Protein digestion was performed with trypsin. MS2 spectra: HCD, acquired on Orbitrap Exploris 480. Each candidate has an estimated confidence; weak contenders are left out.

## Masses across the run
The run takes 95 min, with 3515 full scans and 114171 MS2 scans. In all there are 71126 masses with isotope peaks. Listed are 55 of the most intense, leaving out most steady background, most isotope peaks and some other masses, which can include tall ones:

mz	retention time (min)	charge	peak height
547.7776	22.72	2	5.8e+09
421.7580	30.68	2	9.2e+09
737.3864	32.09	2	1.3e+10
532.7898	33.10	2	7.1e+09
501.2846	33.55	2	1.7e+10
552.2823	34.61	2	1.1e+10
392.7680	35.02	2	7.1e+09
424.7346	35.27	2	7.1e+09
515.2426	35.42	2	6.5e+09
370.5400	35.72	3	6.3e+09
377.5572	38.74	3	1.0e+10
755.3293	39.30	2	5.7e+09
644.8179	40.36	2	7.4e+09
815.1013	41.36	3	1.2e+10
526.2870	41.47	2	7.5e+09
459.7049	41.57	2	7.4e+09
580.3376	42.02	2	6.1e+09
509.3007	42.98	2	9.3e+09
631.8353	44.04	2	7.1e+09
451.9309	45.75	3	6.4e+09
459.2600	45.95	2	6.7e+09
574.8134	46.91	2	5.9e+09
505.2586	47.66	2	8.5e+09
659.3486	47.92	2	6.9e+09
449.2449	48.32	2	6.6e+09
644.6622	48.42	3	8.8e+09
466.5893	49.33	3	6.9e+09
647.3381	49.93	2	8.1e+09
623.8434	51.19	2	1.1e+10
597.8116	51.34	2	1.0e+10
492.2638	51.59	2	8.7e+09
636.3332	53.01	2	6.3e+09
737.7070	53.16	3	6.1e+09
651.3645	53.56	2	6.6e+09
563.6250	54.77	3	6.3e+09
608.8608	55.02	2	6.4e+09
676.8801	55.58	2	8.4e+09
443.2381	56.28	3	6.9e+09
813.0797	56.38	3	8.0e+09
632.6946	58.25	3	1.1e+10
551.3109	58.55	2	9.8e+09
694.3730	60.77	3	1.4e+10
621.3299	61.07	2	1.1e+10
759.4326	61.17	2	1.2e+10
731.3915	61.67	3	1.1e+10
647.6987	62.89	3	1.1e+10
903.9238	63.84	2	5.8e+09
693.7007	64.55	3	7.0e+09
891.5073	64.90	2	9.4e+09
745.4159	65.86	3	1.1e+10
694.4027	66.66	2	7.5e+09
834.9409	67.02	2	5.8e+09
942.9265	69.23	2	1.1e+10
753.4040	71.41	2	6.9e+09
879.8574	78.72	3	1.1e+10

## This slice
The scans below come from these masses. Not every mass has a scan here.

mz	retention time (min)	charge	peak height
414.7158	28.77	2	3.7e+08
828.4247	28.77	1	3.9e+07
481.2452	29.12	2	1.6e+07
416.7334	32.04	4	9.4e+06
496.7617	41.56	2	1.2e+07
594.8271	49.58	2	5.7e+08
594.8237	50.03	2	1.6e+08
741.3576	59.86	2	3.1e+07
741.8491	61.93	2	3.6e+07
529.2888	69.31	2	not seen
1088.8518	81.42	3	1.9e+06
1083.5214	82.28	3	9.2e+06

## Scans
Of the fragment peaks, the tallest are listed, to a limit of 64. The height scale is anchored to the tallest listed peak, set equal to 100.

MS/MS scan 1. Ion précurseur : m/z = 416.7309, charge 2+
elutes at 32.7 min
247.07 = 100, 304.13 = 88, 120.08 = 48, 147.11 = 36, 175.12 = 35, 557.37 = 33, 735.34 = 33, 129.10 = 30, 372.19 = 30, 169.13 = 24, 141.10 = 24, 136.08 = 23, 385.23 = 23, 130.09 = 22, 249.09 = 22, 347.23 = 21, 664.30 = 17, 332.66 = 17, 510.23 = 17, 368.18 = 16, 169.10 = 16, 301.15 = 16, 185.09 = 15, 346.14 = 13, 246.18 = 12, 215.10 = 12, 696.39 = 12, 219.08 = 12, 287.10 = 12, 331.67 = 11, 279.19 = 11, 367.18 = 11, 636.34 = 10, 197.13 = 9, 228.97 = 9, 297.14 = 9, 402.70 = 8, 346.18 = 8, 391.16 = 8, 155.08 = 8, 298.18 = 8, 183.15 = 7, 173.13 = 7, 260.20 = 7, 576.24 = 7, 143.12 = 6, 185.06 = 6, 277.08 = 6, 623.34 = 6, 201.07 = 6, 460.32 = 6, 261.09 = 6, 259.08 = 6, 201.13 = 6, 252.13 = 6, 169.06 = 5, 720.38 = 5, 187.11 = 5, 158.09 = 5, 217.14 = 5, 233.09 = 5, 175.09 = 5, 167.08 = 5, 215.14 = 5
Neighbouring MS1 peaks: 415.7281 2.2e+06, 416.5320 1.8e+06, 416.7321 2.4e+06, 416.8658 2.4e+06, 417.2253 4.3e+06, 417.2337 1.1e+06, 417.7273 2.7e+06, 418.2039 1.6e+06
Annotated peaks:
m/z 147.11: y1 +K
m/z 246.18: y2 +V
m/z 636.34: y5 +FQD
m/z 197.13: b2 +PV
m/z 129.10: y1-H2O
m/z 130.09: y1-NH3
m/z 169.13: a2
m/z 120.08: imm F
Best match: PVFQDVK [0.35]

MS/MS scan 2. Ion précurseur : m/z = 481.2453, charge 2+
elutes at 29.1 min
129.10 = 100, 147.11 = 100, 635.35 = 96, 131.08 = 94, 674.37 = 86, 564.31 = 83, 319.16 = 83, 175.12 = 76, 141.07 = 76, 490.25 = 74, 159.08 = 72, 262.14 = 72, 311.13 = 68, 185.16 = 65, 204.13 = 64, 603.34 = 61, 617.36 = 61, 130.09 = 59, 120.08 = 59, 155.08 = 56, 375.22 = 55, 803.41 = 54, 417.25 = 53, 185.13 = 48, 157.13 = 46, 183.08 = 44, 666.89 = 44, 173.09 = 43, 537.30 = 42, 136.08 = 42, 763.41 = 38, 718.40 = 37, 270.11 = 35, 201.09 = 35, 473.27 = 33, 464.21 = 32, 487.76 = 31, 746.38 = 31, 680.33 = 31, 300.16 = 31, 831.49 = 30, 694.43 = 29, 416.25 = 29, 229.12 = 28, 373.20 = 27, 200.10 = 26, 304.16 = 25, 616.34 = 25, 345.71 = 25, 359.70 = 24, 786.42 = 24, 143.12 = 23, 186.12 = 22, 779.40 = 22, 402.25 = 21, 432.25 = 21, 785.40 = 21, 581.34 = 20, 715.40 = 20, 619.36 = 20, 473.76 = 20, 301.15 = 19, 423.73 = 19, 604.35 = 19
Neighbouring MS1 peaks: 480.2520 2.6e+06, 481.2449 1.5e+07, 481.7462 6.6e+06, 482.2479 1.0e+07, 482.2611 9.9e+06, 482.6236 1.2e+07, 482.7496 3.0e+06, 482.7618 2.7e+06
Annotated peaks:
m/z 147.11: y1 +K
m/z 262.14: y2 +D
m/z 375.22: y3 +L
m/z 490.25: y4 +D
m/z 603.34: y5 +L
m/z 674.37: y6 +A
m/z 803.41: y7 +E
m/z 159.08: b2 +GT
m/z 129.10: y1-H2O
m/z 130.09: y1-NH3
m/z 785.40: y7-H2O
m/z 141.07: b2-H2O
m/z 270.11: b3-H2O
m/z 131.08: a2
m/z 300.16: internal ALD
Best match: GTEALDLDK [0.99]

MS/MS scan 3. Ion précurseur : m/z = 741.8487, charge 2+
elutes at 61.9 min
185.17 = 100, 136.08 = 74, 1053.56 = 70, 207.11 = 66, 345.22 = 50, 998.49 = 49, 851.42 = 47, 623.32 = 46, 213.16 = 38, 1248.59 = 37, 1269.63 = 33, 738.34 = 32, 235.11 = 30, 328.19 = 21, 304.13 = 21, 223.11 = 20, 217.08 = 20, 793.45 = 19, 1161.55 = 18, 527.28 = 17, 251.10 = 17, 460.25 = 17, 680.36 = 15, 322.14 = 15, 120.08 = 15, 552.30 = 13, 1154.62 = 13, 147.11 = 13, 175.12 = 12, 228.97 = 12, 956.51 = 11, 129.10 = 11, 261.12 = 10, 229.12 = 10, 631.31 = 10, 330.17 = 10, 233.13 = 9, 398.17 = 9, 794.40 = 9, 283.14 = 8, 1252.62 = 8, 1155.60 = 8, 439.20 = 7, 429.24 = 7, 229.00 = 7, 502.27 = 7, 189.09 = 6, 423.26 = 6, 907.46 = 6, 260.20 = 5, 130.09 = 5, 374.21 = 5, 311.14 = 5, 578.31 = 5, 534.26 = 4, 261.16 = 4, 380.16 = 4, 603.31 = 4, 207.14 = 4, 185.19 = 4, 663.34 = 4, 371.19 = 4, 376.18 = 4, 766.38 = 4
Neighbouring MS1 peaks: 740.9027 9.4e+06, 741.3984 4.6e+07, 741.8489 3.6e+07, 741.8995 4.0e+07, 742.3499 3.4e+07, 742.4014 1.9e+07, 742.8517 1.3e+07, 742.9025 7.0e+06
Annotated peaks:
m/z 175.12: y1 +R
m/z 345.22: y3 +GL
m/z 460.25: y4 +N(deam)
m/z 623.32: y5 +Y
m/z 738.34: y6 +D
m/z 851.42: y7 +L
m/z 998.49: y8 +F
m/z 1161.55: y9 +Y
m/z 1248.59: y10 +S
m/z 235.11: b2 +AY
m/z 322.14: b3 +S
m/z 304.13: b3-H2O
m/z 207.11: a2
m/z 223.11: internal YS-CO
m/z 229.12: internal LD
m/z 251.10: internal YS
m/z 283.14: internal YF-CO
m/z 311.14: internal YF
m/z 376.18: internal FLD
m/z 380.16: internal SYF-H2O
m/z 398.17: internal SYF
m/z 120.08: imm F
m/z 136.08: imm Y
Best match: AYSYFLDYN(deam)GLR [0.99]

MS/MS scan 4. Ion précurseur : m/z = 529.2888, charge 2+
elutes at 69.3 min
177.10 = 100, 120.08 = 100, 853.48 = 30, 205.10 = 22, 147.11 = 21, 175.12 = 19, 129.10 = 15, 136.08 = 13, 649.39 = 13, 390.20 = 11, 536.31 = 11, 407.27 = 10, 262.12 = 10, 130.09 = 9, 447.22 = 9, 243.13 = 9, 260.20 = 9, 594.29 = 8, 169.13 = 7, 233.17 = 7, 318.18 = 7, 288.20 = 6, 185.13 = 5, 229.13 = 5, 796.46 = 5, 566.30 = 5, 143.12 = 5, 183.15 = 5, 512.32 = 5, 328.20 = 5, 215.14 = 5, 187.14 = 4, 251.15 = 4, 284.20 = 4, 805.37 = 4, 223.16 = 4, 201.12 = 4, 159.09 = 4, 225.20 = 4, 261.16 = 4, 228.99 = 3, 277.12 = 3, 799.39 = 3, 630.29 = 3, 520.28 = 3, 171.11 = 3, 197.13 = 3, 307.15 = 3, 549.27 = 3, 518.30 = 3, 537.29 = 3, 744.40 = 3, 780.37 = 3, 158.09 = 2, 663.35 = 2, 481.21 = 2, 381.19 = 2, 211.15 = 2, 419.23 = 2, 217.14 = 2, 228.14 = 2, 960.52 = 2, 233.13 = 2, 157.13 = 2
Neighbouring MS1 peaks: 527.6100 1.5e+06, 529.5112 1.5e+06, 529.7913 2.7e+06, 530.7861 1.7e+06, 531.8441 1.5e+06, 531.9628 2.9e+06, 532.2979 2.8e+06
Annotated peaks:
m/z 147.11: y1 +K
m/z 260.20: y2 +I
m/z 407.27: y3 +F
m/z 536.31: y4 +E
m/z 649.39: y5 +I
m/z 796.46: y6 +F
m/z 853.48: y7 +G
m/z 205.10: b2 +GF
m/z 262.12: b3 +G
m/z 129.10: y1-H2O
m/z 130.09: y1-NH3
m/z 518.30: y4-H2O
m/z 780.37: b7-H2O
m/z 177.10: a2
m/z 520.28: prec-H2O^2+
m/z 215.14: internal IE-CO
m/z 233.17: internal FI-CO
m/z 243.13: internal IE
m/z 261.16: internal FI
m/z 277.12: internal EF
m/z 318.18: internal GFI
m/z 390.20: internal FIE
m/z 447.22: internal GFIE
m/z 120.08: imm F
Best match: GFGFIEFIK [0.99]

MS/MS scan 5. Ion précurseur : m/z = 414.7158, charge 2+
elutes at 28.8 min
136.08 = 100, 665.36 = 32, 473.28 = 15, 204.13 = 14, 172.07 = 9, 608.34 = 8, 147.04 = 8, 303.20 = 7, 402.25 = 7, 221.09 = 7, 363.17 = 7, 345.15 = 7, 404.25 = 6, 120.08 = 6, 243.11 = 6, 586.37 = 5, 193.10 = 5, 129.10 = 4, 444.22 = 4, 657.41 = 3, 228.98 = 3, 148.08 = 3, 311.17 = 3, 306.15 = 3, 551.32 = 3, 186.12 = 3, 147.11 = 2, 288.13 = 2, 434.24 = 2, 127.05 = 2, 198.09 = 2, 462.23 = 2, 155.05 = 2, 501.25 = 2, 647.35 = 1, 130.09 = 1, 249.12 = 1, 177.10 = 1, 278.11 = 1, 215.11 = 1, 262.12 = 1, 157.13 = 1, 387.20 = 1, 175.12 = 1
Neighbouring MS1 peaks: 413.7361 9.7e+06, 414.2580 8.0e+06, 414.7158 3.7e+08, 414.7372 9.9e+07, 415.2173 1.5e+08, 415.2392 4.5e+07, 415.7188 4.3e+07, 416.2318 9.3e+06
Annotated peaks:
m/z 147.11: y1 +K
m/z 204.13: y2 +G
m/z 303.20: y3 +V
m/z 404.25: y4 +T
m/z 551.32: y5 +F
m/z 608.34: y6 +G
m/z 665.36: y7 +G
m/z 221.09: b2 +YG
m/z 278.11: b3 +G
m/z 129.10: y1-H2O
m/z 130.09: y1-NH3
m/z 186.12: y2-H2O
m/z 647.35: y7-H2O
m/z 193.10: a2
m/z 249.12: internal FT
m/z 262.12: internal GGF
m/z 288.13: internal GFT-H2O
m/z 306.15: internal GFT
m/z 363.17: internal GGFT
m/z 120.08: imm F
m/z 136.08: imm Y
Best match: YGGFTVGK [0.99]

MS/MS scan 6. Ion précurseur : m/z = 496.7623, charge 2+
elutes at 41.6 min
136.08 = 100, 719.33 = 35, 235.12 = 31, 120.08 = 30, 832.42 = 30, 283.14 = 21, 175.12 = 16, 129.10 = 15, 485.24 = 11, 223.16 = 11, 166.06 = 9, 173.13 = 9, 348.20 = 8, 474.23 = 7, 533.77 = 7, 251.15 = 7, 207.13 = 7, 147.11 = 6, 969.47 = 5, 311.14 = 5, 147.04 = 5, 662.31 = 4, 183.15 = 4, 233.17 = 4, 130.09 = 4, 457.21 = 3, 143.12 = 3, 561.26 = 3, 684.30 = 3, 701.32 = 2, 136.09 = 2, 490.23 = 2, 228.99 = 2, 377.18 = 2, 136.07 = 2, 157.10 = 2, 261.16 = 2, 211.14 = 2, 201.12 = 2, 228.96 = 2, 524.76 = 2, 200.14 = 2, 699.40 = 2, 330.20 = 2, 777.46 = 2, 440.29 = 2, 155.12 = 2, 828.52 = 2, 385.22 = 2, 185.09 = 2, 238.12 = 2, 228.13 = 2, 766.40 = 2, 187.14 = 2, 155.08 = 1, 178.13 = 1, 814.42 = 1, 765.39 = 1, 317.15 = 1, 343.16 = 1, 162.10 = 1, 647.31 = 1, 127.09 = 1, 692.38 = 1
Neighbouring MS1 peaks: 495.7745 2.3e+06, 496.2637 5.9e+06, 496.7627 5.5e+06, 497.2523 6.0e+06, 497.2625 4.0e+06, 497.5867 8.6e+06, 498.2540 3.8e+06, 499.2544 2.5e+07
Annotated peaks: no ion series assigned
Best match: none found

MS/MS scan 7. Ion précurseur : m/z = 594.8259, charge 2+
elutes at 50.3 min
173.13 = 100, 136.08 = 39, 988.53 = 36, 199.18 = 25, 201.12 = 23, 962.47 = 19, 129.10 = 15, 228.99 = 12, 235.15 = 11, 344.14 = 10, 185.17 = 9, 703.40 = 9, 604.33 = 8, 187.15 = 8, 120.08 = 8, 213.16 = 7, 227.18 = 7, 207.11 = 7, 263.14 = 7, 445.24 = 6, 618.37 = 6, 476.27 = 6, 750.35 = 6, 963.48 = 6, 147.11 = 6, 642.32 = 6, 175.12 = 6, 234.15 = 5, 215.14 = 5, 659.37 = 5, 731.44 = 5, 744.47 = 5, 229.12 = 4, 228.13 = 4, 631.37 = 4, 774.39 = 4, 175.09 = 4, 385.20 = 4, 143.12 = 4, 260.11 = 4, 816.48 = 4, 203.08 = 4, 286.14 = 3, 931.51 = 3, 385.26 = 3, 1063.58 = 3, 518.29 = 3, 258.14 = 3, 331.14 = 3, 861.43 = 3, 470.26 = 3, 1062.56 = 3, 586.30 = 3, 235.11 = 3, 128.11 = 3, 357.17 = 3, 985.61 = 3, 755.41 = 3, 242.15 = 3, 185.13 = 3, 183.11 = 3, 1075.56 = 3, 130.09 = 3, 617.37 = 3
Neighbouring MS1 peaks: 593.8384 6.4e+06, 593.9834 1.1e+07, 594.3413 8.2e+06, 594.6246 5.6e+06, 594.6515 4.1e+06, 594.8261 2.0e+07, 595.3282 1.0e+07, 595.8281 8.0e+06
Annotated peaks:
m/z 147.11: y1 +K
m/z 234.15: y2 +S
m/z 476.27: y4 +EI
m/z 604.33: y5 +Q
m/z 703.40: y6 +V
m/z 816.48: y7 +I
m/z 931.51: y8 +D
m/z 988.53: y9 +G
m/z 201.12: b2 +TV
m/z 258.14: b3 +G
m/z 129.10: y1-H2O
m/z 130.09: y1-NH3
m/z 183.11: b2-H2O
m/z 173.13: a2
m/z 286.14: internal GDI
m/z 470.26: internal IVQE
Best match: TVGDIVQEISK [0.99]

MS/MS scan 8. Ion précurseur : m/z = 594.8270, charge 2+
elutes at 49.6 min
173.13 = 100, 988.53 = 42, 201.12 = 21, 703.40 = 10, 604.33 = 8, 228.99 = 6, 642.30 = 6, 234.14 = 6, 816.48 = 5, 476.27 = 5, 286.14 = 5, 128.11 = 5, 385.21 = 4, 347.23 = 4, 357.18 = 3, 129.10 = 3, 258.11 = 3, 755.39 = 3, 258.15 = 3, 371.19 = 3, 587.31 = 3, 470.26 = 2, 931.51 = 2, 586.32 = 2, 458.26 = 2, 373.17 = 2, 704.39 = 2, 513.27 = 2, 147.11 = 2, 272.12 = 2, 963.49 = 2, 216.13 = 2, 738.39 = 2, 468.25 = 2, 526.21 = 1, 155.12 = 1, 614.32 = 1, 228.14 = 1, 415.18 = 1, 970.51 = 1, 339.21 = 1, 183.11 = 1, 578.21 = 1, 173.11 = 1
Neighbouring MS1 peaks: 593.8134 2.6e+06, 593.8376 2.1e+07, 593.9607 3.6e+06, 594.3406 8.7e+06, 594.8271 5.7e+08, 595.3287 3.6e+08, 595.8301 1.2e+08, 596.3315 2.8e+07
Same precursor as scan 7. The peaks in common include that scan's y1, y2, y4, y5, y6, y7, y8 and y9.
Annotated peaks:
m/z 147.11: y1 +K
m/z 234.14: y2 +S
m/z 347.23: y3 +I
m/z 476.27: y4 +E
m/z 604.33: y5 +Q
m/z 703.40: y6 +V
m/z 816.48: y7 +I
m/z 931.51: y8 +D
m/z 988.53: y9 +G
m/z 201.12: b2 +TV
m/z 258.15: b3 +G
m/z 373.17: b4 +D
m/z 129.10: y1-H2O
m/z 216.13: y2-H2O
m/z 458.26: y4-H2O
m/z 587.31: y5-NH3
m/z 970.51: y9-H2O
m/z 183.11: b2-H2O
m/z 468.25: b5-H2O
m/z 173.13: a2
m/z 586.32: prec-NH3^2+
m/z 228.14: internal VQ
m/z 258.11: internal QE
m/z 272.12: internal VGD
m/z 286.14: internal GDI
m/z 357.18: internal VQE
m/z 371.19: internal QEI
m/z 385.21: internal VGDI
m/z 470.26: internal IVQE
Best match: TVGDIVQEISK [0.99]

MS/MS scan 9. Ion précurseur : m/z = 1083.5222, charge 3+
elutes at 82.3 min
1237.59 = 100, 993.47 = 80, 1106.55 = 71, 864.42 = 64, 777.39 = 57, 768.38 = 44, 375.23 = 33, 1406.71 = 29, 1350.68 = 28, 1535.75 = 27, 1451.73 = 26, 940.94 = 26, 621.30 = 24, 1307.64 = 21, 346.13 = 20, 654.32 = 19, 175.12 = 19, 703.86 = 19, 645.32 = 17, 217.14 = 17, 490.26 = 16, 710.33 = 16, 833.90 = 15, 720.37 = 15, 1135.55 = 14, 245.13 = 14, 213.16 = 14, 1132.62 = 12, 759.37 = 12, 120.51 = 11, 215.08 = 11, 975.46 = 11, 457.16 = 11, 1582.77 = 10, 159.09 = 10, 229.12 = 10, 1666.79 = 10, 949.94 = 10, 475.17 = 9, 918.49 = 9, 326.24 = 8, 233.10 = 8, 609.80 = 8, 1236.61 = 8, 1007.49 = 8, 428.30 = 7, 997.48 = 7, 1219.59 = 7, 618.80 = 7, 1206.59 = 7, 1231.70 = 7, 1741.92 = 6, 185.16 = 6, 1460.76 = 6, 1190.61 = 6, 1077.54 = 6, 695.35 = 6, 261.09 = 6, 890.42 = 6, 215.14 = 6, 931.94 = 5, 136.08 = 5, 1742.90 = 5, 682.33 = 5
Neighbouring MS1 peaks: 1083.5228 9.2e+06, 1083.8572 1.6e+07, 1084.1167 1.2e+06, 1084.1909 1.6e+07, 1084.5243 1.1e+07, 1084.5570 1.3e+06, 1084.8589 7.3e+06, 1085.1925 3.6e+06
Annotated peaks:
m/z 175.12: y1 +R
m/z 375.23: y3 +SL
m/z 490.26: y4 +D
m/z 621.30: y5 +M
m/z 720.37: y6 +V
m/z 777.39: y7 +G
m/z 864.42: y8 +S
m/z 993.47: y9 +E
m/z 1106.55: y10 +I
m/z 1237.59: y11 +M
m/z 1350.68: y12 +I
m/z 1451.73: y13 +T
m/z 1582.77: y14 +M
m/z 710.33: b6
m/z 1007.49: b9 +PSL
m/z 1135.55: b10 +Q
m/z 1236.61: b11 +T
m/z 618.80: b11^2+
m/z 1307.64: b12 +A
m/z 654.32: b12^2+
m/z 1406.71: b13 +V
m/z 703.86: b13^2+
m/z 1535.75: b14 +E
m/z 768.38: b14^2+
m/z 1666.79: b15 +M
m/z 833.90: b15^2+
m/z 949.94: b17^2+ +MT
m/z 975.46: y9-H2O
m/z 609.80: b11-H2O^2+
m/z 645.32: b12-H2O^2+
m/z 940.94: b17-H2O^2+
m/z 997.48: b18-H2O^2+
m/z 682.33: a6
m/z 215.08: internal MT-H2O
m/z 215.14: internal TI
m/z 229.12: internal DI
m/z 233.10: internal MT
m/z 261.09: internal EM
m/z 159.09: imm W
Best match: TDIGWHPSLQTAVEMMTIMIESGVMDSLR [0.99]
Probably co-isolated: MLIDSFNDVTITNDGATIVK [z=2] - b2 245.13, y9 918.49, y11 1132.62, y12 1231.70, y14 1460.76

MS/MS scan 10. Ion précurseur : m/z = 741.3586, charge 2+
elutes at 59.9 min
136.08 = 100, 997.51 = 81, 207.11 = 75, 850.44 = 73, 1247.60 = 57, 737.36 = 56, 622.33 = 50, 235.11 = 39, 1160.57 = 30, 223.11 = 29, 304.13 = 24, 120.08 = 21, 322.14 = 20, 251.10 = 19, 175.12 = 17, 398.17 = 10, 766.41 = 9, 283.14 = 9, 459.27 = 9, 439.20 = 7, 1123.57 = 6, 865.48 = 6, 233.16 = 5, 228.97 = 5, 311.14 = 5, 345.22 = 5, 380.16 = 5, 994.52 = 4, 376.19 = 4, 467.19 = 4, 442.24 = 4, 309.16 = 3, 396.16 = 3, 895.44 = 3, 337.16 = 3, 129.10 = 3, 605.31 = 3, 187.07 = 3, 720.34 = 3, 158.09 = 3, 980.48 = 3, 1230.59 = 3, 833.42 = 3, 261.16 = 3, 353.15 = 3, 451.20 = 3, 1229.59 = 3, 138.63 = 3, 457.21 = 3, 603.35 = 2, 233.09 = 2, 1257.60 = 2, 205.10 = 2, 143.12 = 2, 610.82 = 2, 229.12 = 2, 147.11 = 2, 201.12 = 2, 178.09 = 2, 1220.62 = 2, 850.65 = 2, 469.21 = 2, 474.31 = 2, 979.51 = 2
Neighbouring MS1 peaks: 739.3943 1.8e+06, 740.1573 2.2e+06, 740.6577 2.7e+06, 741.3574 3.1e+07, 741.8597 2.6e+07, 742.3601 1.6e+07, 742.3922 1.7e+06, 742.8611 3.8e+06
Against scan 3, the neutral mass is about 0.98 Da lighter. Recurring here: scan 3's b2, b3, y1 and y3. Moved by the same mass: that scan's y4 to 459.27, y5 to 622.33, y6 to 737.36, y7 to 850.44, y8 to 997.51.
Annotated peaks:
m/z 175.12: y1 +R
m/z 345.22: y3 +GL
m/z 459.27: y4 +N
m/z 622.33: y5 +Y
m/z 737.36: y6 +D
m/z 850.44: y7 +L
m/z 997.51: y8 +F
m/z 1160.57: y9 +Y
m/z 1247.60: y10 +S
m/z 235.11: b2 +AY
m/z 322.14: b3 +S
m/z 158.09: y1-NH3
m/z 442.24: y4-NH3
m/z 605.31: y5-NH3
m/z 833.42: y7-NH3
m/z 979.51: y8-H2O
m/z 980.48: y8-NH3
m/z 1229.59: y10-H2O
m/z 304.13: b3-H2O
m/z 467.19: b4-H2O
m/z 207.11: a2
m/z 201.12: internal LD-CO
m/z 223.11: internal YS-CO
m/z 229.12: internal LD
m/z 233.09: internal YS-H2O
m/z 233.16: internal FL-CO
m/z 251.10: internal YS
m/z 261.16: internal FL
m/z 283.14: internal YF-CO
m/z 311.14: internal YF
m/z 376.19: internal FLD
m/z 380.16: internal SYF-H2O
m/z 398.17: internal SYF
m/z 120.08: imm F
m/z 136.08: imm Y
m/z 1230.59: y10-H2O 13C
Best match: AYSYFLDYNGLR [0.99]

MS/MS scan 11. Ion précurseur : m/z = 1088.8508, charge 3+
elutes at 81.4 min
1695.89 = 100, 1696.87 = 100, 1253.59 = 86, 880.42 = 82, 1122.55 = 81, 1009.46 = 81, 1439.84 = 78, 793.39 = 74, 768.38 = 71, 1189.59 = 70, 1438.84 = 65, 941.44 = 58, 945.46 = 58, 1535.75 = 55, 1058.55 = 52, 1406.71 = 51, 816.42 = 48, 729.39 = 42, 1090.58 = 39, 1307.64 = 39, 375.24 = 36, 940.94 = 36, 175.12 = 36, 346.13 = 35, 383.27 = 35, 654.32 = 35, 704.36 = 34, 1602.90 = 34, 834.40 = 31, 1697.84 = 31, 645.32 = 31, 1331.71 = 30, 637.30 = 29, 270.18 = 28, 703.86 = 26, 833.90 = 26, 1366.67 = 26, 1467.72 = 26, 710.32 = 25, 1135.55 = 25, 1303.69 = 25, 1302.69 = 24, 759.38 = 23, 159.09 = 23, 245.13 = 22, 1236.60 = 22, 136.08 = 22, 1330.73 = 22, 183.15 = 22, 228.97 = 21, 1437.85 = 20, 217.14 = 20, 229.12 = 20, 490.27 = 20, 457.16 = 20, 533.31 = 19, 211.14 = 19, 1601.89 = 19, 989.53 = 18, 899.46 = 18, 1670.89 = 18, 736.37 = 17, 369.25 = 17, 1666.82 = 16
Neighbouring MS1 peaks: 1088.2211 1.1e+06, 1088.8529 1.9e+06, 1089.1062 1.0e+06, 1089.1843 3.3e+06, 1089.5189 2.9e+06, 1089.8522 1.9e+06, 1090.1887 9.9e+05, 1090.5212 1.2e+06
Relative to scan 9, the neutral mass is about 15.99 Da heavier. Shared peaks include scan 9's b12^2+, b13, b13^2+, b14, b14^2+, b15^2+, y1 and y3. Moved by the same mass: that scan's y5 to 637.30, y6 to 736.37, y7 to 793.39, y8 to 880.42, y9 to 1009.46.
Annotated peaks:
m/z 175.12: y1 +R
m/z 375.24: y3 +SL
m/z 637.30: y5 +M(ox)D
m/z 736.37: y6 +V
m/z 793.39: y7 +G
m/z 880.42: y8 +S
m/z 1009.46: y9 +E
m/z 1122.55: y10 +I
m/z 1253.59: y11 +M
m/z 1366.67: y12 +I
m/z 1467.72: y13 +T
m/z 710.32: b6
m/z 1135.55: b10
m/z 1236.60: b11 +T
m/z 1307.64: b12 +A
m/z 654.32: b12^2+
m/z 1406.71: b13 +V
m/z 703.86: b13^2+
m/z 1535.75: b14 +E
m/z 768.38: b14^2+
m/z 833.90: b15^2+ +M
m/z 729.39: y7-CH4SO
m/z 816.42: y8-CH4SO
m/z 945.46: y9-CH4SO
m/z 1058.55: y10-CH4SO
m/z 1189.59: y11-CH4SO
m/z 645.32: b12-H2O^2+
m/z 759.38: b14-H2O^2+
m/z 940.94: b17-H2O^2+
m/z 217.14: internal IM-CO
m/z 229.12: internal DI
m/z 245.13: internal IM
m/z 159.09: imm W
m/z 704.36: b13^2+ 13C
m/z 834.40: b15^2+ 13C
m/z 941.44: b17-H2O^2+ 13C
Best match: TDIGWHPSLQTAVEMMTIMIESGVM(ox)DSLR [0.99]

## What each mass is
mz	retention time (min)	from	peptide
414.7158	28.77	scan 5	YGGFTVGK
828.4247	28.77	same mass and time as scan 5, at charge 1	YGGFTVGK
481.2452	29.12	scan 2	GTEALDLDK
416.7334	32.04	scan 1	PVFQDVK (only a guess)
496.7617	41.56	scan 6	not assigned
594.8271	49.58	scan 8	TVGDIVQEISK
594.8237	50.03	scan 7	TVGDIVQEISK
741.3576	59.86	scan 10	AYSYFLDYNGLR
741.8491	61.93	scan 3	AYSYFLDYN(deam)GLR
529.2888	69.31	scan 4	GFGFIEFIK
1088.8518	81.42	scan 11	TDIGWHPSLQTAVEMMTIMIESGVM(ox)DSLR
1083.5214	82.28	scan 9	TDIGWHPSLQTAVEMMTIMIESGVMDSLR